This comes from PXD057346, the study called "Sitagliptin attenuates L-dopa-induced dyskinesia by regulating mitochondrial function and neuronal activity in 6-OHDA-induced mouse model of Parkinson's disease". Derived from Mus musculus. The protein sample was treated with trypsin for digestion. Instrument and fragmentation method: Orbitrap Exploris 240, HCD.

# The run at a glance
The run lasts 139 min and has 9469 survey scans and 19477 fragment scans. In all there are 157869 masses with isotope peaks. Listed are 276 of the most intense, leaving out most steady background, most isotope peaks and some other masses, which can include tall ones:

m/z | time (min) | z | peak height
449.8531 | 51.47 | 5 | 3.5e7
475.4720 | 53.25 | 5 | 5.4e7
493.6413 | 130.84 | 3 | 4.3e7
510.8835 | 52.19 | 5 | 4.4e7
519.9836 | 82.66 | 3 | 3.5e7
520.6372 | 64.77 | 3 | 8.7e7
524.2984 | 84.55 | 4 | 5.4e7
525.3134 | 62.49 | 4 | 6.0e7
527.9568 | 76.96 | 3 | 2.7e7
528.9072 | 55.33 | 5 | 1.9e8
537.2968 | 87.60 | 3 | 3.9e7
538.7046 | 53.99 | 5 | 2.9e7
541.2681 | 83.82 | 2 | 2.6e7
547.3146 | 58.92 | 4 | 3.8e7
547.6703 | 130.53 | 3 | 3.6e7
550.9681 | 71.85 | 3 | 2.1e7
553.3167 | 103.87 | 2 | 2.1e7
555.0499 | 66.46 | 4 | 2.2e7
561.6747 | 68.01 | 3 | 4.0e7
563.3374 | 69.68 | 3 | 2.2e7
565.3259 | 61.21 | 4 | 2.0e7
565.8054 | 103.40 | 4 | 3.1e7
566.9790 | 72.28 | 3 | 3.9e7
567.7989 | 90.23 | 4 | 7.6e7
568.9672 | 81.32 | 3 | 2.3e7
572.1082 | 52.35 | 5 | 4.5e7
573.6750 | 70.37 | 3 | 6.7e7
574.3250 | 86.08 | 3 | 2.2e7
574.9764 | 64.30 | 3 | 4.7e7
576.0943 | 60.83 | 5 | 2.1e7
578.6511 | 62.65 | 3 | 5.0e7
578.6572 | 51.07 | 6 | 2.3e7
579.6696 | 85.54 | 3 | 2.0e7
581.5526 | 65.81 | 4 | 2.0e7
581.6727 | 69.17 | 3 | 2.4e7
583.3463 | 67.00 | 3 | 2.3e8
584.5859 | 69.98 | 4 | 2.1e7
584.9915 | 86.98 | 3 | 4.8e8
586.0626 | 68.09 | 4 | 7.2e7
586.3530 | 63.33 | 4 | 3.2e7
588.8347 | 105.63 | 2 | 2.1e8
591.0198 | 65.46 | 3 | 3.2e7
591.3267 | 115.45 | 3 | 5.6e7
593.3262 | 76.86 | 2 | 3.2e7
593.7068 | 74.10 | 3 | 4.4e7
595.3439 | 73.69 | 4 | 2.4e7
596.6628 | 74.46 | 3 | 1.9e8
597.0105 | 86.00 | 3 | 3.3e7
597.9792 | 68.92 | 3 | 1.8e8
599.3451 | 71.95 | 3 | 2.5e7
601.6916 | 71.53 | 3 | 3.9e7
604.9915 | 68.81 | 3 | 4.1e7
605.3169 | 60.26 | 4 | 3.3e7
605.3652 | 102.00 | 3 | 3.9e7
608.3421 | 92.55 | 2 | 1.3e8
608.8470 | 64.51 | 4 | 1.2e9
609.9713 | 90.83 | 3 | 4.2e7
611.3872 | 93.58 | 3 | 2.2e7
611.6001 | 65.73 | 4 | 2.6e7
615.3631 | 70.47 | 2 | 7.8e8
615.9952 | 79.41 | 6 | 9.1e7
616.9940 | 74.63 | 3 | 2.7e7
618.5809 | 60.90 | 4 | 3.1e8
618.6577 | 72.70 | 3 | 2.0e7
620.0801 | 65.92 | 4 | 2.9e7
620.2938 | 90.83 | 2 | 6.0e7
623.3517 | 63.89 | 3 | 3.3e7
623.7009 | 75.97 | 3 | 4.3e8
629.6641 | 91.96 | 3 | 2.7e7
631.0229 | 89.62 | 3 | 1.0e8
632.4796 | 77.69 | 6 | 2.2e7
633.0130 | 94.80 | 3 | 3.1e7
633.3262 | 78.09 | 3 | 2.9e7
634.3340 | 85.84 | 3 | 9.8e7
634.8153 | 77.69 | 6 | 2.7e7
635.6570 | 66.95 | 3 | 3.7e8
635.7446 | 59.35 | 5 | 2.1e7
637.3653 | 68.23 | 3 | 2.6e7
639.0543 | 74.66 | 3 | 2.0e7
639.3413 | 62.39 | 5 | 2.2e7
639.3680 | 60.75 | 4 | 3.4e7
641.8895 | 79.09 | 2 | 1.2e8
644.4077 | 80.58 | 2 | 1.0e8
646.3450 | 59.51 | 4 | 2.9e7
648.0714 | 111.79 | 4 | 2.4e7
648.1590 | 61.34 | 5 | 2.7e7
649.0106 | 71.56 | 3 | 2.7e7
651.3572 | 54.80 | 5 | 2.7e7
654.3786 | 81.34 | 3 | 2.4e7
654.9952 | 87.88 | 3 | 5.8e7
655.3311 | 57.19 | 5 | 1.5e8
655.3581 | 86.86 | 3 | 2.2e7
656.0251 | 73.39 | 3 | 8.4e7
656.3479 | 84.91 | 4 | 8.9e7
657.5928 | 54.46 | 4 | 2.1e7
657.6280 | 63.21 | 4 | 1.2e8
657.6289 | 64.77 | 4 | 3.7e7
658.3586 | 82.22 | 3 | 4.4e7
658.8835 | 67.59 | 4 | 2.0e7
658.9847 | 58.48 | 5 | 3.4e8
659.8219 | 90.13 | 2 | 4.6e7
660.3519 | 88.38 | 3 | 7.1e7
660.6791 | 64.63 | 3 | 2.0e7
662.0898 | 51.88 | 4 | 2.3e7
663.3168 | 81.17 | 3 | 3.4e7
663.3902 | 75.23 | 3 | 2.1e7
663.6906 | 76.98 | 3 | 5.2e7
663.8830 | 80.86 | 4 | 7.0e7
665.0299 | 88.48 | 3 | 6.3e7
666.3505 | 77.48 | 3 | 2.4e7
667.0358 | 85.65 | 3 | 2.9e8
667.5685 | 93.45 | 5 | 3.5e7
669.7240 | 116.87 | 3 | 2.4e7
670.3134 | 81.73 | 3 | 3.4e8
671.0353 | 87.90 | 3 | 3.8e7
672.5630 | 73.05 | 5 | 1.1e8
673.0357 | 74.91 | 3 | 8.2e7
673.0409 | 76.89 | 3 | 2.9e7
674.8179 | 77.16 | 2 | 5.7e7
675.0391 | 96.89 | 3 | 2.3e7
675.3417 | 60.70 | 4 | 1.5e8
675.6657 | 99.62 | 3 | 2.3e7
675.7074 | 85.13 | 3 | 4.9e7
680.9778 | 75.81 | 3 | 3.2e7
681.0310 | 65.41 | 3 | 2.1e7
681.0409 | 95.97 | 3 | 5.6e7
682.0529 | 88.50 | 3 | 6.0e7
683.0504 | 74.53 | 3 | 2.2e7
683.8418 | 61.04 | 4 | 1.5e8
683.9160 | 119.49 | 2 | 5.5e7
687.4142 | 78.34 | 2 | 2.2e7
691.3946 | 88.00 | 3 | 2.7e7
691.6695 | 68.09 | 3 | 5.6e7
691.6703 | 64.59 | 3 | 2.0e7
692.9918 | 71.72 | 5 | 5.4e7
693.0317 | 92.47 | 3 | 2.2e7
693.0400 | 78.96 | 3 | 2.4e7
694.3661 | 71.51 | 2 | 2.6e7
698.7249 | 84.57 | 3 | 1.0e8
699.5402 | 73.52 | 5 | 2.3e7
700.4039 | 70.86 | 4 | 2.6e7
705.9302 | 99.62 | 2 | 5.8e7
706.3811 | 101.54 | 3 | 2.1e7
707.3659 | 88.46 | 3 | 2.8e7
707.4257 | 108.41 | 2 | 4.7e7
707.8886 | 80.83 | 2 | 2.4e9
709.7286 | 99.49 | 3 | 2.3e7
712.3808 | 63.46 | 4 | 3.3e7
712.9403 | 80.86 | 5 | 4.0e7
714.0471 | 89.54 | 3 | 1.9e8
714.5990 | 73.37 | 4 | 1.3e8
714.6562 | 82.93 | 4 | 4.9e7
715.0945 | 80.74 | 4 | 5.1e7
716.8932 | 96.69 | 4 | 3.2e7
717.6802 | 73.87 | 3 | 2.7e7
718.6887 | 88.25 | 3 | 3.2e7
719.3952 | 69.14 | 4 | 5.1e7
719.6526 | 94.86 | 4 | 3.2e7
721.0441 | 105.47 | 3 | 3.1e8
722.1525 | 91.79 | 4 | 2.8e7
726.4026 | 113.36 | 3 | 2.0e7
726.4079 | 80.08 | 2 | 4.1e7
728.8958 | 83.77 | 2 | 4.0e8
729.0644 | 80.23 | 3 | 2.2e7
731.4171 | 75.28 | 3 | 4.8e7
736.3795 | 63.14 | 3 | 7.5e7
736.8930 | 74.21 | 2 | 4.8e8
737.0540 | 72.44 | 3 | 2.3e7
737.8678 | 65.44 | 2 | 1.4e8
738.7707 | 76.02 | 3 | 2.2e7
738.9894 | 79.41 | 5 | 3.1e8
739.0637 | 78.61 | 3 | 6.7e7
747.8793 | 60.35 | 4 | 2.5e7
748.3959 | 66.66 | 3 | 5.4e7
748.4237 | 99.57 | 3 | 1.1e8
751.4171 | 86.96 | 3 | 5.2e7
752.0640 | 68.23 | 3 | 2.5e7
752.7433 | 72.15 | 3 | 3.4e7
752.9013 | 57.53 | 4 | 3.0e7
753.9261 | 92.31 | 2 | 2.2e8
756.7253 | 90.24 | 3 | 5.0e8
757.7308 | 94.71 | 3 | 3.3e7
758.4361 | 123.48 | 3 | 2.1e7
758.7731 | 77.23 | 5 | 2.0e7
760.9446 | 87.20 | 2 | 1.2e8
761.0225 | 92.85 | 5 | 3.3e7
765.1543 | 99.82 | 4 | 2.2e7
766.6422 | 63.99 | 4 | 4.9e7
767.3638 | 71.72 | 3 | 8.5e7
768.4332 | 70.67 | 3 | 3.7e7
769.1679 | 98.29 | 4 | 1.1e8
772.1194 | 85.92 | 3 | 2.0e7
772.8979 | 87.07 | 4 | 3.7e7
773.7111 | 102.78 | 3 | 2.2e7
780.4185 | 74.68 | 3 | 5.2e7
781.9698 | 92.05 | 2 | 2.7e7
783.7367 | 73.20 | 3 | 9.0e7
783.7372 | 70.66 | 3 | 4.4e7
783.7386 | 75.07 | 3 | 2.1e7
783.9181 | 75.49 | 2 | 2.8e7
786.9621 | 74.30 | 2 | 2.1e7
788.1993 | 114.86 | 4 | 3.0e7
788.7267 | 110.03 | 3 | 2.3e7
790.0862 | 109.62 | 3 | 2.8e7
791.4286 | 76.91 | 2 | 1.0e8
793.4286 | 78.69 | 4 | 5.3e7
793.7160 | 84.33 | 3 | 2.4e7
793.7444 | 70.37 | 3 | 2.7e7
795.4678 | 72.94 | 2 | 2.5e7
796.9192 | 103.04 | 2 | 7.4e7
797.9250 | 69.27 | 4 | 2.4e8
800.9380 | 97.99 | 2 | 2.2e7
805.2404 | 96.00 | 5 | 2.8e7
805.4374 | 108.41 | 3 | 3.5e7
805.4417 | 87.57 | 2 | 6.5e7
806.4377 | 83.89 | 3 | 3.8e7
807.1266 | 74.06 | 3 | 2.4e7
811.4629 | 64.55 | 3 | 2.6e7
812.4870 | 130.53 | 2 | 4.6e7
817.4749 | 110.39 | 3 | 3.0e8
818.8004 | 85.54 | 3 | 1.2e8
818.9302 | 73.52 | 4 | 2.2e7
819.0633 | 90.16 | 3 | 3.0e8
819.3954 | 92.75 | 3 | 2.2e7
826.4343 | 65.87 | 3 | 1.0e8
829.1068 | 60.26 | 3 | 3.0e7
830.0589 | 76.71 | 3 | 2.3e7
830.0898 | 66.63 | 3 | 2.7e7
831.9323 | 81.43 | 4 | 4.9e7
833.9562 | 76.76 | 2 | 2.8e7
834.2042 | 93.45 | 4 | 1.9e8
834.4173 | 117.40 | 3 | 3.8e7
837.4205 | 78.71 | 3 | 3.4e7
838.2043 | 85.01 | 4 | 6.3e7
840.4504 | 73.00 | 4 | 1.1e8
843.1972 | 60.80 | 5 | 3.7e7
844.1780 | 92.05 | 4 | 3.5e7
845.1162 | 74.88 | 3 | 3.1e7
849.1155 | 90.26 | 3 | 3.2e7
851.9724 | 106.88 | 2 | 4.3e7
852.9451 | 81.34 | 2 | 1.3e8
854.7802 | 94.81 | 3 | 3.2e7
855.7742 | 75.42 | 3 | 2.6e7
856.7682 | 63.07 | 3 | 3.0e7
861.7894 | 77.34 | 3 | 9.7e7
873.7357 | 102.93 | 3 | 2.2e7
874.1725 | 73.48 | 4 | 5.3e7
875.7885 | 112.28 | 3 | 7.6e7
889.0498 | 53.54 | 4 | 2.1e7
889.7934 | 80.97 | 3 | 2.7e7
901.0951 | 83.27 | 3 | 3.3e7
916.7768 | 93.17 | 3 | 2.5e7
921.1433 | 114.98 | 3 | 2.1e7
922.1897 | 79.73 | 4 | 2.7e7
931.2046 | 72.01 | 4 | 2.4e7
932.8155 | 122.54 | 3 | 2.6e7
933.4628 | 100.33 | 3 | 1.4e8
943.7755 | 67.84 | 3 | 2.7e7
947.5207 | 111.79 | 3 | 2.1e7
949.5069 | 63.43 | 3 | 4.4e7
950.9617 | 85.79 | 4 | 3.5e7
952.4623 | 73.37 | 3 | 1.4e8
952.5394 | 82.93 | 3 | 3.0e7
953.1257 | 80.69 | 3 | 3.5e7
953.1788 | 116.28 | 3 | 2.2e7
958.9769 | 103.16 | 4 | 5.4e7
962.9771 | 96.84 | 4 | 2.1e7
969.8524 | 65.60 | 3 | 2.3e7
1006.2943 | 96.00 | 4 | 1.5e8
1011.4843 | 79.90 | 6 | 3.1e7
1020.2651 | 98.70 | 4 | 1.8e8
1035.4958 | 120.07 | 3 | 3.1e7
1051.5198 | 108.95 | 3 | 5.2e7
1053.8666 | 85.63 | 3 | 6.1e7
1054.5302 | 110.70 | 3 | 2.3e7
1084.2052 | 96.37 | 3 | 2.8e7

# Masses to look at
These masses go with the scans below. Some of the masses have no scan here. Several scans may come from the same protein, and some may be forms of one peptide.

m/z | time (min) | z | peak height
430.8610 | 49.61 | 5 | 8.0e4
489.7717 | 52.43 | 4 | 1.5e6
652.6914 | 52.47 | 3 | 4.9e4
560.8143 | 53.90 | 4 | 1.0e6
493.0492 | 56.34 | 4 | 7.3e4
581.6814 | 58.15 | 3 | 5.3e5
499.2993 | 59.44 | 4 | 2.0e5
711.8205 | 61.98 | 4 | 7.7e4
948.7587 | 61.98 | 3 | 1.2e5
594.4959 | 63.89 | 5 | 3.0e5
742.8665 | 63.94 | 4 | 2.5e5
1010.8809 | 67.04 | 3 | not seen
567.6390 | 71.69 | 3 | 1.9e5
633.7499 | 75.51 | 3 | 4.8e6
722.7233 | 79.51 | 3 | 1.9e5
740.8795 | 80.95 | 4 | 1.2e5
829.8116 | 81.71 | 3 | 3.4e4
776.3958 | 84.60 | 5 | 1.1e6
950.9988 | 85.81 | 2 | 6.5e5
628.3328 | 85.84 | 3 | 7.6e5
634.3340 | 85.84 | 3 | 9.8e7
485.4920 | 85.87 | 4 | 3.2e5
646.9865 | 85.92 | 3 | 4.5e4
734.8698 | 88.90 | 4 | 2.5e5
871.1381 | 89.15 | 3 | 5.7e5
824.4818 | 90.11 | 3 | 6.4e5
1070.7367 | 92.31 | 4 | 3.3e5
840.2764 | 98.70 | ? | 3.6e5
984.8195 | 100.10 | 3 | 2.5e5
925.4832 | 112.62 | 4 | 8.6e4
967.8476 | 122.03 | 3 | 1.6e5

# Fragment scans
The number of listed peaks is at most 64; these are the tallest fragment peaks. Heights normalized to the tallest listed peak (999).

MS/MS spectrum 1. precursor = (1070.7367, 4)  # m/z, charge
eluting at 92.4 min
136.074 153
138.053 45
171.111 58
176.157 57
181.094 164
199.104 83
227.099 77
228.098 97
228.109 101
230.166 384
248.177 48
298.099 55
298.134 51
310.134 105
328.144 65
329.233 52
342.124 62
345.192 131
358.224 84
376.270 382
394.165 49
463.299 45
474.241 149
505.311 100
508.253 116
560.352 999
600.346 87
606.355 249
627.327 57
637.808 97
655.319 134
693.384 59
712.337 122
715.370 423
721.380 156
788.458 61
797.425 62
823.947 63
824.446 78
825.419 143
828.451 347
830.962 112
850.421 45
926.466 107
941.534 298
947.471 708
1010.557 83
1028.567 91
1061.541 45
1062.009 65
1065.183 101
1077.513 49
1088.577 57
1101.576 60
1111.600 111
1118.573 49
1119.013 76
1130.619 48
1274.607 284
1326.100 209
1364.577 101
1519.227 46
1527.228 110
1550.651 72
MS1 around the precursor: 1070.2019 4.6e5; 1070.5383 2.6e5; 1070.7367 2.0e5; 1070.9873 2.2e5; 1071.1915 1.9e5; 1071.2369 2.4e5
Labelled peaks: 136.074 = imm(Y), 171.111 = int(PT-28), 181.094 = int(PT-18), 199.104 = int(PT), 227.099 = int(EP), 230.166 = cleaved tag, 298.134 = int(PAE), 310.134 = int(EPT-18), 328.144 = int(EPT), 342.124 = int(PED), 358.224 = b1, 376.270 = y1, 474.241 = y6^2, 505.311 = y2, 600.346 = b3, 606.355 = y3, 637.808 = y9^2, 715.370 = b4, 721.380 = y4, 828.451 = b5, 850.421 = y5, 941.534 = b6, 947.471 = y6, 1010.557 = b7-18, 1028.567 = b7, 1111.600 = b8-18, 1274.607 = y9, 1364.577 = y24^2
Call: (tmt)-QLEDILSTYC(cam)VDNNQGGPAEEGAQGEPTEPEDTEK(tmt) with an M+1 precursor
Match confidence: possible, 60%
Other possibilities: (tmt)-QLEDILSTYC(cam)VDNN(deam)QGGPAEEGAQGEPTEPEDTEK(tmt) - unlikely, 10%; (tmt)-QLEDILSTYC(cam)VDN(deam)NQGGPAEEGAQGEPTEPEDTEK(tmt) - unlikely, 10%
A deamidated peptide is hard to tell from a heavier isotope of the unmodified one.
Source protein: Alpha-taxilin (Txlna, Q6PAM1)

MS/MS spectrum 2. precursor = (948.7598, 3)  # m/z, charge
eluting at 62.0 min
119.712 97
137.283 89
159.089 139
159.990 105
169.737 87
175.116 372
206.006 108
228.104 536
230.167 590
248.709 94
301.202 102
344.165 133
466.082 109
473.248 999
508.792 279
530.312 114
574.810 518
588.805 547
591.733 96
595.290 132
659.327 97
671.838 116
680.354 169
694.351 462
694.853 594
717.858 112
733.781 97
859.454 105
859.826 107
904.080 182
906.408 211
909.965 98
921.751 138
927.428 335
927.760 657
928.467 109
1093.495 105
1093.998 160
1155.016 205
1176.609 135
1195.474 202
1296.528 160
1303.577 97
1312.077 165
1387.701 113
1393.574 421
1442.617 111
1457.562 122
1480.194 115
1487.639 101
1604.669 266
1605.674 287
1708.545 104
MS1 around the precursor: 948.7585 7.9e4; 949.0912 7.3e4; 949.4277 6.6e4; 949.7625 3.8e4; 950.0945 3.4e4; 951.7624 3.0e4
Labelled peaks: 159.089 = imm(W), 175.116 = y1, 230.167 = cleaved tag, 301.202 = b1, 344.165 = y2-17, 473.248 = b3, 508.792 = b5^2, 588.805 = b6^2, 595.290 = y4, 659.327 = b4, 694.351 = b8^2, 694.853 = b8^2 iso1, 906.408 = y7-64, 927.428 = parent-64^3, 927.760 = parent-64^3 iso1, 1176.609 = b6, 1195.474 = y9-64, 1296.528 = y10-64, 1387.701 = b8, 1393.574 = y11-64, 1457.562 = y11, 1604.669 = y13-64, 1605.674 = y13-64 iso1
Call: (tmt)-AGDWK(tmt)C(cam)PNPTC(cam)ENM(ox)NFSWR
Match confidence: probable, 90%
Other possibilities: -
Source protein: RNA-binding protein FUS (Fus, P56959)

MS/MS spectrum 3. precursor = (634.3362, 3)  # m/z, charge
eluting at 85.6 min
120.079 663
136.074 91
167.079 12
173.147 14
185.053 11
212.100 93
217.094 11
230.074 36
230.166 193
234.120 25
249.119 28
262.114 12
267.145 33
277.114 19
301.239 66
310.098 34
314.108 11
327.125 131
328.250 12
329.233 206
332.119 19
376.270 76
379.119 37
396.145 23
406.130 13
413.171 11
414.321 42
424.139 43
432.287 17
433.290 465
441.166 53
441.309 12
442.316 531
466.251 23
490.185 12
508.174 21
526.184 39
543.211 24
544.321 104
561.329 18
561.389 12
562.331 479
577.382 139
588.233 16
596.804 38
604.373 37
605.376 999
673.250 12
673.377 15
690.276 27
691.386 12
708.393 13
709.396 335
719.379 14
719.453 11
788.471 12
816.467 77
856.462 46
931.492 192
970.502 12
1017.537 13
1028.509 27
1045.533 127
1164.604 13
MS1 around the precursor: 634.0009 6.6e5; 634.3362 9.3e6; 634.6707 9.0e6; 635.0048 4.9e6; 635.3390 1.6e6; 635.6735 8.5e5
Labelled peaks: 120.079 = imm(F), 136.074 = imm(Y), 212.100 = int(PN), 230.074 = int(ND), 230.166 = cleaved tag, 234.120 = int(NF-28), 249.119 = int(FE-28), 262.114 = int(NF), 277.114 = int(FE), 301.239 = a1, 327.125 = int(PND), 329.233 = b1, 376.270 = y1, 414.321 = a2, 433.290 = y2, 441.166 = int(PNDN), 442.316 = b2, 490.185 = int(YPND), 544.321 = y3-18, 562.331 = y3, 577.382 = a3, 588.233 = int(PNDNF), 605.376 = b3, 691.386 = y4-18, 709.396 = y4, 788.471 = a5, 816.467 = b5, 856.462 = y5, 931.492 = b6, 970.502 = y6, 1017.537 = a7, 1028.509 = b7-17, 1045.533 = b7
Call: (tmt)-VLYPNDNFFEGK(tmt)
Match confidence: confident, 99%
Other possibilities: -
Source protein: Glycogen phosphorylase, brain form (Pygb, Q8CI94) (or a close relative)

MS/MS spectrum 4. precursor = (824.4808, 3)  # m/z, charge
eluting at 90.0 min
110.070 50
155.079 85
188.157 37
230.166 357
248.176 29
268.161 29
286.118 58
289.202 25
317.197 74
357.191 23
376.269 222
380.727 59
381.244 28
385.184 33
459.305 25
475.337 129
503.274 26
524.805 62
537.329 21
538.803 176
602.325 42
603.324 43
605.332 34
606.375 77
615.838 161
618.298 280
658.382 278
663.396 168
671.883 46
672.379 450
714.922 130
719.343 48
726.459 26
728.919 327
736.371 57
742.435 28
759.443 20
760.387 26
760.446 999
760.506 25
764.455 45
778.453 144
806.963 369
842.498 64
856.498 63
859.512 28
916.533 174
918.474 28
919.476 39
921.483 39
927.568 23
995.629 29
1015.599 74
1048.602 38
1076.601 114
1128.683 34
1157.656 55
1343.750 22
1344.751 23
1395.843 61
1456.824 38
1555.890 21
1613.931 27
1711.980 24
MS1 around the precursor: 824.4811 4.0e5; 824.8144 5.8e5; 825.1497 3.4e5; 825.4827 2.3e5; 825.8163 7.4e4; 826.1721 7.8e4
Labelled peaks: 155.079 = int(PG), 230.166 = cleaved tag, 268.161 = int(PGL), 286.118 = int(PGM), 289.202 = a1, 317.197 = b1, 376.269 = y1, 380.727 = y5^2, 381.244 = int(PGLL), 385.184 = int(VPGM), 459.305 = int(TK(tmt)), 475.337 = y2, 503.274 = b2, 537.329 = int(PGLLVG), 538.803 = b5^2, 606.375 = y3, 615.838 = b7^2, 618.298 = b3, 663.396 = y4, 672.379 = b8^2, 719.343 = b4, 728.919 = b9^2, 760.446 = y5, 778.453 = b10^2, 806.963 = b11^2, 856.498 = b12^2, 859.512 = y6, 916.533 = y7, 927.568 = y14^2, 1015.599 = y8, 1048.602 = a5, 1076.601 = b5, 1128.683 = y9, 1343.750 = b8, 1344.751 = b8 iso1, 1395.843 = y12, 1456.824 = b9, 1555.890 = b10, 1711.980 = b12
Call: (tmt)-SWDTK(tmt)PGLLVGVPGMVK(tmt)
Match confidence: confident, 99%
Other possibilities: -
Source protein: Glutathione hydrolase 7 (Ggt7, Q99JP7)

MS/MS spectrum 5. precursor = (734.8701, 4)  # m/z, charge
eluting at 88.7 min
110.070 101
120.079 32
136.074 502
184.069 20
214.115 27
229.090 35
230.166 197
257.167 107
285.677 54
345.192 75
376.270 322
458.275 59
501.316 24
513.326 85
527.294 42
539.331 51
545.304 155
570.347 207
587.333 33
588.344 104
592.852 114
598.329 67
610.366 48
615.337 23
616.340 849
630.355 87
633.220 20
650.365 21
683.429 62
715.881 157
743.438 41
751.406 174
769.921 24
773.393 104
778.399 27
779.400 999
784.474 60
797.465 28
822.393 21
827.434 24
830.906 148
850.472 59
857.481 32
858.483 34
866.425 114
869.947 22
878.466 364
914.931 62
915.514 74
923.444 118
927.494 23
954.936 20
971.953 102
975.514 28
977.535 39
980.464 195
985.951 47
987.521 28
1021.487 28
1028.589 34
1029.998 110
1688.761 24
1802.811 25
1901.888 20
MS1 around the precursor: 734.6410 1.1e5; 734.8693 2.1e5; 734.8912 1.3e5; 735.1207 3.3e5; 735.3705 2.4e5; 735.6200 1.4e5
Labelled peaks: 110.070 = imm(H), 136.074 = imm(Y), 214.115 = int(VN), 229.090 = int(NN), 230.166 = cleaved tag, 257.167 = y2^2, 285.677 = y3^2, 345.192 = b1, 376.270 = y1, 458.275 = b2, 513.326 = y2, 527.294 = b3-18, 545.304 = b3, 570.347 = y3, 588.344 = a4, 592.852 = y8^2, 598.329 = b4-18, 616.340 = b4, 650.365 = y9^2, 683.429 = y4, 715.881 = y10^2, 751.406 = a5, 773.393 = y11^2, 779.400 = b5, 784.474 = y5, 822.393 = y12-17^2, 830.906 = y12^2, 850.472 = a6, 866.425 = y13^2, 878.466 = b6, 914.931 = y14-17^2, 915.514 = y6, 923.444 = y14^2, 954.936 = b15^2, 971.953 = y15-17^2, 977.535 = b7, 980.464 = y15^2, 1021.487 = y16-17^2, 1028.589 = y7, 1029.998 = y16^2
Call: (tmt)-DLSAYVVNNADDMDRIMTLGHK(tmt)
Match confidence: confident, 99%
Other possibilities: -
Source protein: Kinesin-like protein KIF3A (Kif3a, P28741)

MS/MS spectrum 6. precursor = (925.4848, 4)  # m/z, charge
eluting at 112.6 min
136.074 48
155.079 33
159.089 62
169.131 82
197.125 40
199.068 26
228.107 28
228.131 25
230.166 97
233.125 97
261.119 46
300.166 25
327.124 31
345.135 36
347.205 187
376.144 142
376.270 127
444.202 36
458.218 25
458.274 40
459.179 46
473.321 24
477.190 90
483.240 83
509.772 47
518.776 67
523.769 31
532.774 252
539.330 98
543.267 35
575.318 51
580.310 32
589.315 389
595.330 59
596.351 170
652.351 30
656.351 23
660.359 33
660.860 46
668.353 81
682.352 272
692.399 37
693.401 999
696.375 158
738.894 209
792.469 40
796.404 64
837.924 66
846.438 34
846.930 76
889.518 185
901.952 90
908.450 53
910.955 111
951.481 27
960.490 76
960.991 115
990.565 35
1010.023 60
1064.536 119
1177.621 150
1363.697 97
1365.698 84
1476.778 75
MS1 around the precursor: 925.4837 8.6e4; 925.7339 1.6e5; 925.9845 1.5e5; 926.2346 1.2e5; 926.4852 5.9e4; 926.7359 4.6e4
Labelled peaks: 136.074 = imm(Y), 155.079 = int(PG), 159.089 = imm(W), 169.131 = int(PV-28), 197.125 = int(PV), 228.131 = int(QV), 230.166 = cleaved tag, 233.125 = int(PY-28), 261.119 = int(PY), 300.166 = int(LW), 327.124 = int(DTQ-18), 345.135 = int(DTQ), 347.205 = y4^2, 376.144 = int(PYD), 376.270 = y1, 444.202 = int(DTQV), 458.218 = int(LDTQ), 458.274 = b2, 477.190 = int(PYDT), 483.240 = b7^2, 523.769 = b8-18^2, 532.774 = b8^2, 539.330 = y2, 580.310 = b9-18^2, 589.315 = b9^2, 595.330 = b3, 596.351 = y3, 682.352 = b10^2, 693.401 = y4, 696.375 = b4, 738.894 = b11^2, 792.469 = y5, 796.404 = b12^2, 837.924 = b13-18^2, 846.930 = b13^2, 889.518 = y6, 901.952 = b14-18^2, 908.450 = b6, 910.955 = b14^2, 951.481 = b15-18^2, 960.490 = b15^2, 960.991 = b15^2 iso1, 990.565 = y7, 1010.023 = b16^2, 1064.536 = b8, 1177.621 = b9, 1363.697 = b10, 1365.698 = y10, 1476.778 = b11
Call: (tmt)-VEHTPDGVLWLDTQVVLAMPYDTPVPGYK(tmt)
Match confidence: confident, 99%
Other possibilities: -
Source protein: Glycogen phosphorylase, brain form (Pygb, Q8CI94)

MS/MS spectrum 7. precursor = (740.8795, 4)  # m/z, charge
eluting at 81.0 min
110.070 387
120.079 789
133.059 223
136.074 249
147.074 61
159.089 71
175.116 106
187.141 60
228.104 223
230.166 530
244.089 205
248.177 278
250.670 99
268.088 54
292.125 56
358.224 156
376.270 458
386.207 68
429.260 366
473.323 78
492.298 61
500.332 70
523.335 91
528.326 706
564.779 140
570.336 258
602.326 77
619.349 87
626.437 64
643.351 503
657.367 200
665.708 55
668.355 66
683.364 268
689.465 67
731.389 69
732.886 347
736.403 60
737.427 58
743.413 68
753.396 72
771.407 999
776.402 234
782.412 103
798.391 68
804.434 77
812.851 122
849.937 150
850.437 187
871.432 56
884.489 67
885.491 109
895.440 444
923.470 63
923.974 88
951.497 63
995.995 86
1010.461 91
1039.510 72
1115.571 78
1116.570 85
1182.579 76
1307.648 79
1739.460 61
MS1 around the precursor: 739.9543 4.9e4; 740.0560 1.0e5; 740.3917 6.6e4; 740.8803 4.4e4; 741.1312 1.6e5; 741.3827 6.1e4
Labelled peaks: 120.079 = imm(F), 230.166 = cleaved tag, 244.089 = int(DQ), 292.125 = int(SGF), 358.224 = b1, 376.270 = y1, 429.260 = b2, 500.332 = a3, 523.335 = y2, 528.326 = b3, 570.336 = int(PK(tmt)D), 643.351 = b4, 657.367 = int(SPK(tmt)D), 683.364 = y3, 732.886 = y8^2, 743.413 = a5, 753.396 = b5-18, 771.407 = b5, 776.402 = y9^2, 782.412 = int(PK(tmt)DPD), 798.391 = y4, 849.937 = y10^2, 850.437 = y10^2 iso1, 884.489 = b6, 895.440 = y5, 923.470 = y11^2, 923.974 = y11^2 iso1, 1010.461 = y6, 1115.571 = b9, 1116.570 = b9 iso1
Call: (tmt)-QAVDQISSGFFSPK(tmt)DPDC(cam)FK(tmt)
Match confidence: confident, 99%
Other possibilities: -
Source protein: Glycogen phosphorylase, brain form (Pygb, Q8CI94)

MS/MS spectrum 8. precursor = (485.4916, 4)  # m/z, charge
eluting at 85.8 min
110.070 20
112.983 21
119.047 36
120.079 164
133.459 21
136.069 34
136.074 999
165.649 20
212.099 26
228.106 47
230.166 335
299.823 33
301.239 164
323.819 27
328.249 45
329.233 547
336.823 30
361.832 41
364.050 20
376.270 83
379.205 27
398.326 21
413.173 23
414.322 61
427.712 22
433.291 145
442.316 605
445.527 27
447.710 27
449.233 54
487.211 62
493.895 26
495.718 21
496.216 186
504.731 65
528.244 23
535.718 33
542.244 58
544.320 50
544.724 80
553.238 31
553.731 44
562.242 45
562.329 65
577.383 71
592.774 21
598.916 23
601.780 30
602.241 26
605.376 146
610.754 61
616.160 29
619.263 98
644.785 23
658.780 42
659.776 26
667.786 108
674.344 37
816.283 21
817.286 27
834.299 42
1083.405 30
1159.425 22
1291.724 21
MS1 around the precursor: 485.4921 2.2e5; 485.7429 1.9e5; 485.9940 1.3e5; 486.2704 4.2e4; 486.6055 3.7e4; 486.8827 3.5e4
Relative to scan 3, this peptide measures about 37.95 Da heavier. The peaks in common include that scan's b1, b2, b3, y1 and y2.
Labelled peaks: 120.079 = imm(F), 136.074 = imm(Y), 212.099 = int(PN), 230.166 = cleaved tag, 301.239 = a1, 329.233 = b1, 376.270 = y1, 414.322 = a2, 433.291 = y2, 442.316 = b2, 447.710 = y5^2, 496.216 = y6-17^2, 504.731 = y6^2, 553.238 = y7-18^2, 553.731 = y7-17^2, 562.242 = y7^2, 577.383 = a3, 605.376 = b3, 610.754 = y8-17^2, 619.263 = y8^2, 658.780 = y9-18^2, 667.786 = y9^2
Call: (tmt)-VLYPNDNFFEGK(tmt) with a calcium ion in place of two protons (+37.947 Da); the site is not settled
Match confidence: probable, 90%
Other possibilities: -
Source protein: Glycogen phosphorylase, brain form (Pygb, Q8CI94) (or a close relative)

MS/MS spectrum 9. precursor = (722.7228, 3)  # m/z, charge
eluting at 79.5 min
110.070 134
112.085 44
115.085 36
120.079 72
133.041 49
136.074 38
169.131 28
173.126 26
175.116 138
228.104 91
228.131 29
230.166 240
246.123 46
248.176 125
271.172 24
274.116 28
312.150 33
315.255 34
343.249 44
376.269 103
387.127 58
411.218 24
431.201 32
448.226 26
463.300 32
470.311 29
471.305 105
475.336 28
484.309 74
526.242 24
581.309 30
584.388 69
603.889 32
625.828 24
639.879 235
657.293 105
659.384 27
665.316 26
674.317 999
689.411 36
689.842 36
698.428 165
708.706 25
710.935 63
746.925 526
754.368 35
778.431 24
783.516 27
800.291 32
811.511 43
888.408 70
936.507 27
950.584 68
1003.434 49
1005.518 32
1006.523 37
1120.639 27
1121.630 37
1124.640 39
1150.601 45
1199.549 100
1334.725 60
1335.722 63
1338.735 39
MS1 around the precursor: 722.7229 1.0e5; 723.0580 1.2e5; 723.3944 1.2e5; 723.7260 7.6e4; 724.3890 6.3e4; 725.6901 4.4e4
Labelled peaks: 112.085 = imm(R-17), 133.041 = imm(C(cam)), 175.116 = y1, 228.131 = int(LN), 230.166 = cleaved tag, 246.123 = int(C(cam)L-28), 271.172 = y2-17, 274.116 = int(C(cam)L), 312.150 = int(PVD), 315.255 = a1, 343.249 = b1, 387.127 = int(PEC(cam)), 411.218 = int(PVDV), 431.201 = y3-17, 448.226 = y3, 471.305 = b2, 484.309 = b6^2, 526.242 = int(PVDVD), 584.388 = b3, 639.879 = b9^2, 657.293 = y5-17, 674.317 = y5, 689.411 = b10^2, 698.428 = b4, 746.925 = b11^2, 783.516 = a5, 811.511 = b5, 888.408 = y7, 950.584 = b6-17, 1003.434 = y8, 1199.549 = y10
Call: (tmt)-LQLNLRPVDVDPEC(cam)LR
Match confidence: confident, 99%
Other possibilities: -
Source protein: Histone acetyltransferase KAT6A (Kat6a, Q8BZ21)

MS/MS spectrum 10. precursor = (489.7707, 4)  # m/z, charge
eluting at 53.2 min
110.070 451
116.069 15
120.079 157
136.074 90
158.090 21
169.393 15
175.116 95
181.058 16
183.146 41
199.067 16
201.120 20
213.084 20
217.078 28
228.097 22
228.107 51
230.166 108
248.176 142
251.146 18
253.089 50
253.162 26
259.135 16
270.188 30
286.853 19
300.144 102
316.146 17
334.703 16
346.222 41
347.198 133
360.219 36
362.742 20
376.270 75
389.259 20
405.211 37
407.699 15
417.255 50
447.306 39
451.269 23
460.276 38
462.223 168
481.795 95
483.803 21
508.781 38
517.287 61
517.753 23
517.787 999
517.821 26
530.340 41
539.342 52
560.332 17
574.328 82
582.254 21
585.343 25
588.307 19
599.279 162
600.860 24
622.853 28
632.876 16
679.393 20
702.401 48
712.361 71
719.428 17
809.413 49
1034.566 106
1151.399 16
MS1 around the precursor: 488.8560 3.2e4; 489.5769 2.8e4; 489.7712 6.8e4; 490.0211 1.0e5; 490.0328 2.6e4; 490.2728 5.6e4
Labelled peaks: 110.070 = imm(H), 136.074 = imm(Y), 158.090 = y1-17, 175.116 = y1, 201.120 = int(LS), 230.166 = cleaved tag, 251.146 = int(LH), 253.089 = int(HD), 259.135 = y2-17, 300.144 = y5^2, 316.146 = int(LSD), 347.198 = y3, 360.219 = b4^2, 405.211 = y7^2, 451.269 = b6-18^2, 460.276 = b6^2, 462.223 = y4, 508.781 = b7-18^2, 517.787 = b7^2, 539.342 = b3-17, 574.328 = b8^2, 582.254 = y5-17, 599.279 = y5, 622.853 = b9^2, 679.393 = b10^2, 702.401 = b4-17, 712.361 = y6, 719.428 = b4, 809.413 = y7, 1034.566 = b7
Call: (tmt)-RGLYLSDIPLHDATR
Match confidence: confident, 99%
Other possibilities: -
Source protein: Guanylate cyclase soluble subunit beta-1 (Gucy1b1, O54865)

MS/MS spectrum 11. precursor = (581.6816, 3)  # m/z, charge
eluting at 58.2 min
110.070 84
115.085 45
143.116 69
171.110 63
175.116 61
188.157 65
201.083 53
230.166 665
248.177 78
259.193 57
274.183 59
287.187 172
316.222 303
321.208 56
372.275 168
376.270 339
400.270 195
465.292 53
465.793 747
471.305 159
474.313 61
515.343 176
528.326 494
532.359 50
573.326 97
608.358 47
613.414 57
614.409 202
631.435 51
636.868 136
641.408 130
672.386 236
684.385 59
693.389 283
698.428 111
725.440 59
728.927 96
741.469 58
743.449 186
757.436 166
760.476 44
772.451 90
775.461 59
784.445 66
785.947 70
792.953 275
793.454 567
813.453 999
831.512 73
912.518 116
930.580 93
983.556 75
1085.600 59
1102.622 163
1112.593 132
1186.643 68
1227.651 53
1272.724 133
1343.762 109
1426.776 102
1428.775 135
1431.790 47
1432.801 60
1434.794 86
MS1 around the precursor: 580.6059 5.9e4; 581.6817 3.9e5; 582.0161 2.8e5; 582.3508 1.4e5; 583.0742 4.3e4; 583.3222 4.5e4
Labelled peaks: 143.116 = int(GL-28), 171.110 = int(GL), 201.083 = int(AE), 230.166 = cleaved tag, 259.193 = a1, 287.187 = b1, 316.222 = y3^2, 372.275 = a2, 376.270 = y1, 400.270 = b2, 465.793 = y6^2, 471.305 = b3, 515.343 = y2-17, 528.326 = b4, 608.358 = y9^2, 613.414 = a5, 614.409 = y3-17, 631.435 = y3, 636.868 = y10^2, 641.408 = b5, 672.386 = y11^2, 684.385 = b12^2, 698.428 = b6, 728.927 = y12^2, 743.449 = y4-17, 760.476 = y4, 813.453 = b7, 831.512 = y5, 912.518 = b8, 930.580 = y6, 983.556 = b9, 1085.600 = y8-17, 1102.622 = y8, 1112.593 = b10, 1272.724 = y10, 1343.762 = y11
Call: (tmt)-GIAGLGDVAEVRK(tmt)
Match confidence: confident, 99%
Other possibilities: -
Source protein: Glycogen phosphorylase, brain form (Pygb, Q8CI94)

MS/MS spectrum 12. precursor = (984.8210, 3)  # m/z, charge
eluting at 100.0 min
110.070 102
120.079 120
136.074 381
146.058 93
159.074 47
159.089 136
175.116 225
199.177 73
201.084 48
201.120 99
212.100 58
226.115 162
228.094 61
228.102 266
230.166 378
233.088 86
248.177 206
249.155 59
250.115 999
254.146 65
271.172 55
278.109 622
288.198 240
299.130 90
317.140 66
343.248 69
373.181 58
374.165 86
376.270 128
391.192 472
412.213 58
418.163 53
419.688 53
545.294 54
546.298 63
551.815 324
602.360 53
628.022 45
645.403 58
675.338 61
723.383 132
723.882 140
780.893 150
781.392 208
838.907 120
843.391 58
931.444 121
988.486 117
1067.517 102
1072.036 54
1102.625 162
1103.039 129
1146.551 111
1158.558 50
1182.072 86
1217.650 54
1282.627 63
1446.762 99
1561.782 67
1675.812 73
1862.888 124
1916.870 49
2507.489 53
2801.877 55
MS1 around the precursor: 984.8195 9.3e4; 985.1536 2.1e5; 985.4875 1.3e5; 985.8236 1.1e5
Against scan 5, this peptide measures about 15.99 Da heavier. Shared peaks include that scan's y1. Moved by the same mass, divided by the ion's charge: scan 5's y10^2 to 723.882, y11^2 to 781.392, y12^2 to 838.907, y14^2 to 931.444.
Labelled peaks: 110.070 = imm(H), 136.074 = imm(Y), 230.166 = cleaved tag, 376.270 = y1, 723.882 = y10^2, 781.392 = y11^2, 838.907 = y12^2, 931.444 = y14^2, 1446.762 = y10, 1561.782 = y11
Call: (tmt)-DLSAYVVNNADDMDRIM(ox)TLGHK(tmt)
Match confidence: possible, 60%
Other possibilities: (tmt)-DLSAYVVNNADDM(ox)DRIMTLGHK(tmt) - unlikely, 30%
The peaks do not settle the modification site.
Source protein: Kinesin-like protein KIF3A (Kif3a, P28741)

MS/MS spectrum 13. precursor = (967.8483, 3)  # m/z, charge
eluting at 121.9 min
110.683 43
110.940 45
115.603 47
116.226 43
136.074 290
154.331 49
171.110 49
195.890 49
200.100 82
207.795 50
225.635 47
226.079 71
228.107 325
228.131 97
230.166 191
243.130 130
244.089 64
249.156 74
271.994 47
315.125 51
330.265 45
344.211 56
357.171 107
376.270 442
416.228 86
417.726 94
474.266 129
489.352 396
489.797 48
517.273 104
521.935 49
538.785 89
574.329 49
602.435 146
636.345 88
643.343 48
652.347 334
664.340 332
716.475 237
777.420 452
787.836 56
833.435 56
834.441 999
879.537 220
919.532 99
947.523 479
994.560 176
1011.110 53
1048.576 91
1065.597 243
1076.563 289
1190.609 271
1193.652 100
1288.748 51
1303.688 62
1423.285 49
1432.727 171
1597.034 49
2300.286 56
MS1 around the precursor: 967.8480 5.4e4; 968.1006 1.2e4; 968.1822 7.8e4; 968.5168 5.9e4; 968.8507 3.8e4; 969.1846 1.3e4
Labelled peaks: 136.074 = imm(Y), 171.110 = int(LG), 200.100 = int(QA), 226.079 = int(EN-18), 228.131 = int(NL), 230.166 = cleaved tag, 243.130 = int(IE), 244.089 = int(EN), 315.125 = int(QAD), 357.171 = int(IEN), 376.270 = y1, 416.228 = b2, 489.352 = y2, 517.273 = b3, 602.435 = y3, 636.345 = a4, 664.340 = b4, 716.475 = y4, 777.420 = b5, 834.441 = b6, 879.537 = y5, 919.532 = a7, 947.523 = b7, 994.560 = y6, 1048.576 = y7-17, 1065.597 = y7, 1076.563 = b8, 1190.609 = b9, 1193.652 = y8, 1303.688 = b10, 1432.727 = b11
Call: (tmt)-ADTFLGIENLEYLQADYNLIK(tmt)
Match confidence: confident, 99%
Other possibilities: -
Source protein: SLIT and NTRK-like protein 4 (Slitrk4, Q810B8)

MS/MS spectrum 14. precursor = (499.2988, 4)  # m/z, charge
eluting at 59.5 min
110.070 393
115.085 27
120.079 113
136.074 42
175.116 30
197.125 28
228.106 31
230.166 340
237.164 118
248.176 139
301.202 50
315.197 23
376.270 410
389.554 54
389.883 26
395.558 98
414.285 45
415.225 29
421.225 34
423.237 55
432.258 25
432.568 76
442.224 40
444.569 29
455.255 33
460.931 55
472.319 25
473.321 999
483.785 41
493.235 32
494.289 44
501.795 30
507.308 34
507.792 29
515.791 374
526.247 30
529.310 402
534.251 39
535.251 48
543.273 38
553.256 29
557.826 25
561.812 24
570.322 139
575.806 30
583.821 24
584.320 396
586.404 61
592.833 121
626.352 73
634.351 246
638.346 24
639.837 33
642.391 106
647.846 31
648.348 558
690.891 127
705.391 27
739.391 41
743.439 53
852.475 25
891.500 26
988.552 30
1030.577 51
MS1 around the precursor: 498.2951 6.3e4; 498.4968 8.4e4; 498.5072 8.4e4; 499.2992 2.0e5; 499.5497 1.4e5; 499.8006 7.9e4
Labelled peaks: 110.070 = imm(H), 230.166 = cleaved tag, 237.164 = y2^2, 301.202 = b1, 376.270 = y1, 389.883 = b8^3, 414.285 = b2, 432.568 = b9^3, 473.321 = y2, 515.791 = b7^2, 526.247 = int(TMRH), 529.310 = b3, 553.256 = int(MRHQ), 575.806 = b8-17^2, 584.320 = b8^2, 586.404 = y3, 639.837 = b9-17^2, 642.391 = b4, 648.348 = b9^2, 743.439 = b5, 1030.577 = b7
Call: (tmt)-ALDLTMRHQILPK(tmt)
Match confidence: confident, 99%
Other possibilities: -
Source protein: Cytochrome b-c1 complex subunit 7 (Uqcrb, Q9D855)

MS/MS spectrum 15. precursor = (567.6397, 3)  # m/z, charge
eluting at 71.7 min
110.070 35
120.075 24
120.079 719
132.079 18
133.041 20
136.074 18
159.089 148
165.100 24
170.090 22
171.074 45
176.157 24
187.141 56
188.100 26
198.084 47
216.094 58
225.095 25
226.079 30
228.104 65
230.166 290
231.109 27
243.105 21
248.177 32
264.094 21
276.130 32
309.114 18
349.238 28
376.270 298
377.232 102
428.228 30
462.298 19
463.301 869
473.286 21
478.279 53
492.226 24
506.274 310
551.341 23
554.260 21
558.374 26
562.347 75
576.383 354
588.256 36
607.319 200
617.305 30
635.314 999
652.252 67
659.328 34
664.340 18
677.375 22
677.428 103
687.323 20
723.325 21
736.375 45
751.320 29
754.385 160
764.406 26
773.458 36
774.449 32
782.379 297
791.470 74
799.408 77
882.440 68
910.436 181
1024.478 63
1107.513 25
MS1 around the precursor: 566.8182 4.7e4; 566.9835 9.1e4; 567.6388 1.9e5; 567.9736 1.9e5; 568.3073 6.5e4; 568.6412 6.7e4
Labelled peaks: 120.079 = imm(F), 188.100 = int(NT-28), 198.084 = int(NT-18), 216.094 = int(NT), 230.166 = cleaved tag, 243.105 = int(QN), 276.130 = int(FQ), 349.238 = a1, 376.270 = y1, 377.232 = b1, 463.301 = y2, 478.279 = a2, 506.274 = b2, 558.374 = y3-18, 576.383 = y3, 607.319 = a3, 617.305 = b3-18, 635.314 = b3, 677.428 = y4, 754.385 = a4, 773.458 = y5-18, 774.449 = y5-17, 782.379 = b4, 791.470 = y5, 882.440 = a5, 910.436 = b5, 1024.478 = b6, 1107.513 = b7-18
Call: (tmt)-FEEFQNTLSK(tmt)
Match confidence: confident, 99%
Other possibilities: -
Source protein: Alpha-taxilin (Txlna, Q6PAM1)

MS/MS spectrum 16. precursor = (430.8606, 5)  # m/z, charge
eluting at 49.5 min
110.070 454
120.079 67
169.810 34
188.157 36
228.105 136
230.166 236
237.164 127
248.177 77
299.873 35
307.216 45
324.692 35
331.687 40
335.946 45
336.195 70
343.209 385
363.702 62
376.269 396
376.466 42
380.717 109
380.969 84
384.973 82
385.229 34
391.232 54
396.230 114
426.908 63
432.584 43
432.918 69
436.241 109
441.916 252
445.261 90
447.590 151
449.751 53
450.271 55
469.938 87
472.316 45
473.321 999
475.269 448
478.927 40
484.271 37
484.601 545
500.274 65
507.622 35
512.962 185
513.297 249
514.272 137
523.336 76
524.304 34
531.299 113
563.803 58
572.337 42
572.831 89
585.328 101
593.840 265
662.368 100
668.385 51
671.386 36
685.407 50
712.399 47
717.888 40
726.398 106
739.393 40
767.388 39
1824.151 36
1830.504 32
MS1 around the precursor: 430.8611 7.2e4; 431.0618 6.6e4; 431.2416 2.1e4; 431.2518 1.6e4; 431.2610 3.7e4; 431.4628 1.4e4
Relative to scan 14, the neutral mass is about 156.10 Da heavier. Shared peaks include scan 14's y1, y2 and y2^2. Moved by the same mass, divided by the ion's charge: that scan's b3 to 685.407 (b4 here), b7^2 to 593.840 (b8^2 here), b8^2 to 662.368 (b9^2 here), b8^3 to 441.916 (b9^3 here), b9^2 to 726.398 (b10^2 here).
Labelled peaks: 110.070 = imm(H), 230.166 = cleaved tag, 237.164 = y2^2, 343.209 = b4^2, 376.269 = y1, 391.232 = b5-17^2, 396.230 = b8^3, 441.916 = b9^3, 450.271 = b6^2, 473.321 = y2, 484.601 = b10^3, 585.328 = b8-17^2, 593.840 = b8^2, 662.368 = b9^2, 668.385 = b4-17, 685.407 = b4, 717.888 = b10-17^2, 726.398 = b10^2
Call: (tmt)-RALDLTMRHQILPK(tmt)
Match confidence: confident, 99%
Other possibilities: -
Source protein: Cytochrome b-c1 complex subunit 7 (Uqcrb, Q9D855)

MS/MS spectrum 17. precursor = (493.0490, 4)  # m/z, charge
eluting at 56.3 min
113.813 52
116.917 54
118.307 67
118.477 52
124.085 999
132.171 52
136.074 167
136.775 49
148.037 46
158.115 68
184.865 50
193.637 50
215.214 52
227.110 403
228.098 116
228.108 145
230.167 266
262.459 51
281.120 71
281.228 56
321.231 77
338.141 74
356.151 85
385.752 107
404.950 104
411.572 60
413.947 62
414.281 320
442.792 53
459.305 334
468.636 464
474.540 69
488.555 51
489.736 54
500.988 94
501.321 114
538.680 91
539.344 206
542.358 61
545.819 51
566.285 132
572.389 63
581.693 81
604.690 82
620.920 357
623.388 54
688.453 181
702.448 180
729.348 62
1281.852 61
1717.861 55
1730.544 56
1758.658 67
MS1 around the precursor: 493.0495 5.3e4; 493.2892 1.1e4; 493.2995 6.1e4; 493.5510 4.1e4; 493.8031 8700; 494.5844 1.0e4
Labelled peaks: none made
Call: unassigned

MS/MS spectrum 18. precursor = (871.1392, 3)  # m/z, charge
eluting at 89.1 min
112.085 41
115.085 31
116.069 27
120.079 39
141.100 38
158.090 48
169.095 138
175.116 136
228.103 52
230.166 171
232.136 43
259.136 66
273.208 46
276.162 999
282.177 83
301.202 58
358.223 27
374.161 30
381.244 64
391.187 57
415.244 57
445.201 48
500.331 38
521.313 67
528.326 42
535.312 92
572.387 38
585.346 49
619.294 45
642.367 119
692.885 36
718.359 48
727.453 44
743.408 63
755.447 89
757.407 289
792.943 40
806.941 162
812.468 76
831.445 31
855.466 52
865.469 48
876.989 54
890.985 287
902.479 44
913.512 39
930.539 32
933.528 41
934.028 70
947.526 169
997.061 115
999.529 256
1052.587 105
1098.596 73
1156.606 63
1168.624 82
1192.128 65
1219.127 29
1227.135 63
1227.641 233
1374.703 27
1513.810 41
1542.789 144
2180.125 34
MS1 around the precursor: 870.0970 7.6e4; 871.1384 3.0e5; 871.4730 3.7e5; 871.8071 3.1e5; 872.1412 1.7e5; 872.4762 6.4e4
Labelled peaks: 112.085 = imm(R-17), 120.079 = imm(F), 141.100 = int(PA-28), 158.090 = y1-17, 169.095 = int(PA), 175.116 = y1, 230.166 = cleaved tag, 259.136 = y2-17, 273.208 = a1, 276.162 = y2, 282.177 = int(PAI), 301.202 = b1, 358.223 = b2, 374.161 = y3-17, 381.244 = int(VPAI), 391.187 = y3, 415.244 = b3, 445.201 = int(PAFE), 500.331 = a4, 528.326 = b4, 535.312 = b10^2, 585.346 = b5, 619.294 = y5, 642.367 = b6, 692.885 = b13^2, 718.359 = y6, 727.453 = a7, 755.447 = b7, 757.407 = b14^2, 806.941 = b15^2, 812.468 = b8, 831.445 = y7, 855.466 = b16^2, 865.469 = parent-17^3, 890.985 = b17^2, 902.479 = y8, 913.512 = b9, 947.526 = b18^2, 997.061 = b19^2, 999.529 = y9, 1052.587 = b10-17, 1098.596 = y10, 1168.624 = b22^2, 1227.641 = y11, 1374.703 = y12, 1513.810 = b14, 1542.789 = y14, 2180.125 = y21-17
Call: (tmt)-AGGLGGLGTRPAFEVPAIVVEDTR
Match confidence: confident, 99%
Other possibilities: -
Source protein: Probable G-protein coupled receptor 162 (Gpr162, Q3UN16)

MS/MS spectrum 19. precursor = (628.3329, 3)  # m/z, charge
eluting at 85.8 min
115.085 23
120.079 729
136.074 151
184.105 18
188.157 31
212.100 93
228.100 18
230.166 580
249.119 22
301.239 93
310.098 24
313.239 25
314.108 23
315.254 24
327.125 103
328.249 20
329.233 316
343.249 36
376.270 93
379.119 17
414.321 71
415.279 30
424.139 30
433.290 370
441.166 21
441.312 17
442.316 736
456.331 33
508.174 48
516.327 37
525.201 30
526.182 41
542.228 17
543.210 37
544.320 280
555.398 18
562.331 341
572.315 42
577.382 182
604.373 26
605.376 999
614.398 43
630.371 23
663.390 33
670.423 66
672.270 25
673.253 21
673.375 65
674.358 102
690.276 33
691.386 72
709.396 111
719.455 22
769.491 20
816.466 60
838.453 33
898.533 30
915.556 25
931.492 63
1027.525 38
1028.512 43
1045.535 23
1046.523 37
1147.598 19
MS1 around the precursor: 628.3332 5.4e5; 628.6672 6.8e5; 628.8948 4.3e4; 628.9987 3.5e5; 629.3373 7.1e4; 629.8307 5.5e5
Labelled peaks: none made
Call: no confident match

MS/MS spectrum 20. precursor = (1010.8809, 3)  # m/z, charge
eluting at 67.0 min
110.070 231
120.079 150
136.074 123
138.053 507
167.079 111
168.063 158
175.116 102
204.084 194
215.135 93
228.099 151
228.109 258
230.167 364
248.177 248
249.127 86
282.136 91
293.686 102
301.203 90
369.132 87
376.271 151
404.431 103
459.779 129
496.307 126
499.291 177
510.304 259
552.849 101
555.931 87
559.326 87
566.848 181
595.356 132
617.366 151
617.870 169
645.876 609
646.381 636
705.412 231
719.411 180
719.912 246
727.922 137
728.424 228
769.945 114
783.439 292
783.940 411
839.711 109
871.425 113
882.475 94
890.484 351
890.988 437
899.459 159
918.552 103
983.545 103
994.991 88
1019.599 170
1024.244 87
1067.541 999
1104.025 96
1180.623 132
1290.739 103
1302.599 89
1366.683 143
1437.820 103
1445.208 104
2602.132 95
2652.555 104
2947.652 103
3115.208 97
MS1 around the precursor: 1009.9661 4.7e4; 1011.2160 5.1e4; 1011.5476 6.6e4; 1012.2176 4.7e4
Labelled peaks: 120.079 = imm(F), 175.116 = y1, 230.167 = cleaved tag, 459.779 = b4^2, 499.291 = y4, 510.304 = b5^2, 566.848 = b6^2, 617.366 = b7^2, 617.870 = b7^2 iso1, 645.876 = b8^2, 646.381 = b8^2 iso1, 719.411 = b9^2, 719.912 = b9^2 iso1, 783.439 = b10^2, 783.940 = b10^2 iso1, 890.484 = b12^2, 890.988 = b12^2 iso1, 899.459 = y8, 918.552 = b4, 1019.599 = b5, 1067.541 = y10, 1180.623 = y11, 1290.739 = b8, 1366.683 = y13, 1437.820 = b9
Call: (tmt)-TK(tmt)TETITGFQVDAIPANGQTPVQR
Match confidence: confident, 99%
Other possibilities: -
Source protein: Fibronectin (Fn1, Q3TBB4)

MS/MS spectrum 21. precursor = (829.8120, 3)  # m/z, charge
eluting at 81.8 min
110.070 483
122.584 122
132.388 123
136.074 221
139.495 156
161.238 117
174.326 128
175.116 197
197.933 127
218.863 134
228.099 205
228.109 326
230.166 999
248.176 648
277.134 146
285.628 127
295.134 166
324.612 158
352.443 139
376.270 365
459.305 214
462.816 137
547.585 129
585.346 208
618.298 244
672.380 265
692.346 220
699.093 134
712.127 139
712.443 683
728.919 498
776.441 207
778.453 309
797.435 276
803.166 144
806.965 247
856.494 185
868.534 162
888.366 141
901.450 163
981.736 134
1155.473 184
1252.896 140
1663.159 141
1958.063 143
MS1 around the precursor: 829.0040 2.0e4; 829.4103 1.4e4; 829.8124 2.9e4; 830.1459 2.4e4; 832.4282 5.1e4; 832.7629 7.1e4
Compared with scan 4, the neutral mass is about 15.99 Da heavier. Shared peaks include that scan's b3, b8^2, b9^2, b10^2, b11^2, b12^2 and y1. Shifted by that mass: that scan's y5 to 776.441.
Labelled peaks: 230.166 = cleaved tag, 376.270 = y1, 618.298 = b3, 672.380 = b8^2, 712.443 = y5-64, 728.919 = b9^2, 776.441 = y5, 778.453 = b10^2, 806.965 = b11^2, 856.494 = b12^2, 868.534 = y7-64
Call: (tmt)-SWDTK(tmt)PGLLVGVPGM(ox)VK(tmt)
Match confidence: probable, 90%
Other possibilities: -
Source protein: Glutathione hydrolase 7 (Ggt7, Q99JP7)

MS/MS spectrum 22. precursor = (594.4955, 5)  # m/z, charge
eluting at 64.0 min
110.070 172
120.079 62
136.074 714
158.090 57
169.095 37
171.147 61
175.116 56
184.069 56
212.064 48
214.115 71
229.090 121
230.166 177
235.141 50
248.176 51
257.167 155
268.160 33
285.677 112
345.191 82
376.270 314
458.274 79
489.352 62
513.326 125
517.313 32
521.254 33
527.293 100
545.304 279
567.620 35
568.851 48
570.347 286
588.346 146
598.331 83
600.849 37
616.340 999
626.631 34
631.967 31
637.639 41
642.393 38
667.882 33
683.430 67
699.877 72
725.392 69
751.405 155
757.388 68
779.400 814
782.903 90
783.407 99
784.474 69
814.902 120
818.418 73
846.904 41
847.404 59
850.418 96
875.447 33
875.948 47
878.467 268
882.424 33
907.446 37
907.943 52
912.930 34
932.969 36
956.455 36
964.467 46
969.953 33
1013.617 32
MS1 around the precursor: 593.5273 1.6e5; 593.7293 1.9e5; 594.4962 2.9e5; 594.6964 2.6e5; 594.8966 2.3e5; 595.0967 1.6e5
Relative to scan 5, the neutral mass is about 31.99 Da heavier. The peaks in common include scan 5's b6, y1, y2, y2^2, y3, y3^2, y4 and y5. Shifted by that mass, divided by the ion's charge: that scan's y12^2 to 846.904, y13^2 to 882.424.
Labelled peaks: 110.070 = imm(H), 136.074 = imm(Y), 214.115 = int(VN), 229.090 = int(NN), 230.166 = cleaved tag, 257.167 = y2^2, 285.677 = y3^2, 345.191 = b1, 376.270 = y1, 458.274 = b2, 513.326 = y2, 517.313 = a3, 527.293 = b3-18, 545.304 = b3, 568.851 = y8-64^2, 570.347 = y3, 588.346 = a4, 598.331 = b4-18, 600.849 = y8^2, 616.340 = b4, 626.631 = y14^3, 683.430 = y4, 751.405 = a5, 779.400 = b5, 784.474 = y5, 814.902 = y12-64^2, 846.904 = y12^2, 847.404 = y12^2 iso1, 850.418 = y13-64^2, 878.467 = b6, 882.424 = y13^2
Call: (tmt)-DLSAYVVNNADDM(ox)DRIM(ox)TLGHK(tmt)
Match confidence: confident, 99%
Other possibilities: -
Source protein: Kinesin-like protein KIF3A (Kif3a, P28741)

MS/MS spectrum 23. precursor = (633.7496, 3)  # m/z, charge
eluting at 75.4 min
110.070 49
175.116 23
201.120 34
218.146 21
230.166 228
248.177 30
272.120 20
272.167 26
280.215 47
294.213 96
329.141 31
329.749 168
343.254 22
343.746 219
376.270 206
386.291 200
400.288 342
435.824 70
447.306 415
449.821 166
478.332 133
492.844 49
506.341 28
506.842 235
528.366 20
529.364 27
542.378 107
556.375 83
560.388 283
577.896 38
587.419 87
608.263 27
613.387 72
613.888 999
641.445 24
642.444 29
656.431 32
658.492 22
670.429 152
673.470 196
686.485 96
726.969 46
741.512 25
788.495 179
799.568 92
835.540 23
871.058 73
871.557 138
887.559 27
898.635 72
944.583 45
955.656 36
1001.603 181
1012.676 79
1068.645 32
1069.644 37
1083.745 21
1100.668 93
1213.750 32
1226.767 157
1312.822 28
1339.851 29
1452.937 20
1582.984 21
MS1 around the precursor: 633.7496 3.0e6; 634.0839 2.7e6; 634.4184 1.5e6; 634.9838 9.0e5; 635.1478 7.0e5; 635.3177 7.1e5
Labelled peaks: 230.166 = cleaved tag, 272.120 = int(GVD), 294.213 = b1^2, 329.141 = int(GGVD), 343.746 = b2^2, 376.270 = y1, 400.288 = b3^2, 447.306 = y2, 449.821 = b4^2, 478.332 = b5^2, 506.842 = b6^2, 542.378 = y3-18, 556.375 = b7^2, 560.388 = y3, 587.419 = b1, 613.888 = b8^2, 658.492 = a2, 670.429 = b9^2, 673.470 = y4, 686.485 = b2, 726.969 = b10^2, 788.495 = y5, 799.568 = b3, 887.559 = y6, 898.635 = b4, 944.583 = y7, 955.656 = b5, 1001.603 = y8, 1012.676 = b6, 1100.668 = y9, 1213.750 = y10, 1226.767 = b8, 1312.822 = y11, 1339.851 = b9, 1452.937 = b10
Call: (tmt)-K(tmt)VIVGGVDLLAK(tmt)
Match confidence: confident, 99%
Other possibilities: -
Source protein: Kinesin-like protein KIF3A (Kif3a, P28741)

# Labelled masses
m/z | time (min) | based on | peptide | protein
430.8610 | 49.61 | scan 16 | (tmt)-RALDLTMRHQILPK(tmt) | Uqcrb
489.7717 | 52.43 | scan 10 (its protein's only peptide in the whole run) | (tmt)-RGLYLSDIPLHDATR | Gucy1b1 (rests on one peptide)
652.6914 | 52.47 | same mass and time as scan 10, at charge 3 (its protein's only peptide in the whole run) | (tmt)-RGLYLSDIPLHDATR | Gucy1b1 (rests on one peptide)
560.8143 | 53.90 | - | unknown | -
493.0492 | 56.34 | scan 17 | unknown | -
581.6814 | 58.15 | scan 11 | (tmt)-GIAGLGDVAEVRK(tmt) | Pygb
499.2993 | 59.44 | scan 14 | (tmt)-ALDLTMRHQILPK(tmt) | Uqcrb
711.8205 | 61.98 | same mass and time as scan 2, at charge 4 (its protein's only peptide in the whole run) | (tmt)-AGDWK(tmt)C(cam)PNPTC(cam)ENM(ox)NFSWR | Fus (rests on one peptide)
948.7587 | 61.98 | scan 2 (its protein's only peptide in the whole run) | (tmt)-AGDWK(tmt)C(cam)PNPTC(cam)ENM(ox)NFSWR | Fus (rests on one peptide)
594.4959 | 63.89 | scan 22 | (tmt)-DLSAYVVNNADDM(ox)DRIM(ox)TLGHK(tmt) | Kif3a
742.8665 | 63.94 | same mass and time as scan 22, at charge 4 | (tmt)-DLSAYVVNNADDM(ox)DRIM(ox)TLGHK(tmt) | Kif3a
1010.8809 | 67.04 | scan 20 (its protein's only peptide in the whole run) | (tmt)-TK(tmt)TETITGFQVDAIPANGQTPVQR | Fn1 (rests on one peptide)
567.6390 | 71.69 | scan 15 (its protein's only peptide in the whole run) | (tmt)-FEEFQNTLSK(tmt) | Txlna (rests on one peptide)
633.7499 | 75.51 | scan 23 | (tmt)-K(tmt)VIVGGVDLLAK(tmt) | Kif3a
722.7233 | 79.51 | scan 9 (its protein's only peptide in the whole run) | (tmt)-LQLNLRPVDVDPEC(cam)LR | Kat6a (rests on one peptide)
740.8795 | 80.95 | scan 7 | (tmt)-QAVDQISSGFFSPK(tmt)DPDC(cam)FK(tmt) | Pygb
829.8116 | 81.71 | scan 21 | (tmt)-SWDTK(tmt)PGLLVGVPGM(ox)VK(tmt) | Ggt7
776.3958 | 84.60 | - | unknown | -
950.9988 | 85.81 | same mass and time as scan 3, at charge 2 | (tmt)-VLYPNDNFFEGK(tmt) | Pygb (or a close relative)
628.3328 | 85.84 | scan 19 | unknown | -
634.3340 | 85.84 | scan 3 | (tmt)-VLYPNDNFFEGK(tmt) | Pygb (or a close relative)
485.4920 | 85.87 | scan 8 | (tmt)-VLYPNDNFFEGK(tmt) plus a calcium ion in place of two protons (+37.947 Da), site not determined | Pygb (or a close relative)
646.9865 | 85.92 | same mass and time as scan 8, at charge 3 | (tmt)-VLYPNDNFFEGK(tmt) + a calcium ion in place of two protons (+37.947 Da) (site open) | Pygb (or a close relative)
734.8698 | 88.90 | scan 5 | (tmt)-DLSAYVVNNADDMDRIMTLGHK(tmt) | Kif3a
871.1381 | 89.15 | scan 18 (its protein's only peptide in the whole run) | (tmt)-AGGLGGLGTRPAFEVPAIVVEDTR | Gpr162 (rests on one peptide)
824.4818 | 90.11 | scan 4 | (tmt)-SWDTK(tmt)PGLLVGVPGMVK(tmt) | Ggt7
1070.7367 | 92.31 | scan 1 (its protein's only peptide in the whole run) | (tmt)-QLEDILSTYC(cam)VDNNQGGPAEEGAQGEPTEPEDTEK(tmt) with an M+1 precursor (uncertain) | Txlna (rests on one peptide)
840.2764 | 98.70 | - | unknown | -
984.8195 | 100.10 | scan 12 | (tmt)-DLSAYVVNNADDMDRIM(ox)TLGHK(tmt) (site uncertain) | Kif3a
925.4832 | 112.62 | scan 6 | (tmt)-VEHTPDGVLWLDTQVVLAMPYDTPVPGYK(tmt) | Pygb
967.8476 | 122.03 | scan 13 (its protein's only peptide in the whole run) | (tmt)-ADTFLGIENLEYLQADYNLIK(tmt) | Slitrk4 (rests on one peptide)

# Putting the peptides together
- Scans 1 and 15: 2 peptides of Alpha-taxilin (Txlna, Q6PAM1). These scans cover residues 77-111 and 394-403 of its 554 residues.
- Scans 3, 6, 7, 8 and 11: 4 peptides of Glycogen phosphorylase, brain form (Pygb, Q8CI94). These scans cover residues 18-30, 207-235, 279-290 and 741-760 of its 843 residues. 1 of the peptides could also come from a close relative.
- Scans 5, 12, 22 and 23: 2 peptides of Kinesin-like protein KIF3A (Kif3a, P28741). These scans cover residues 183-204 and 480-491 of its 701 residues.
- Scans 14 and 16: 2 peptides of Cytochrome b-c1 complex subunit 7 (Uqcrb, Q9D855). These scans cover residues 65-78 of its 111 residues.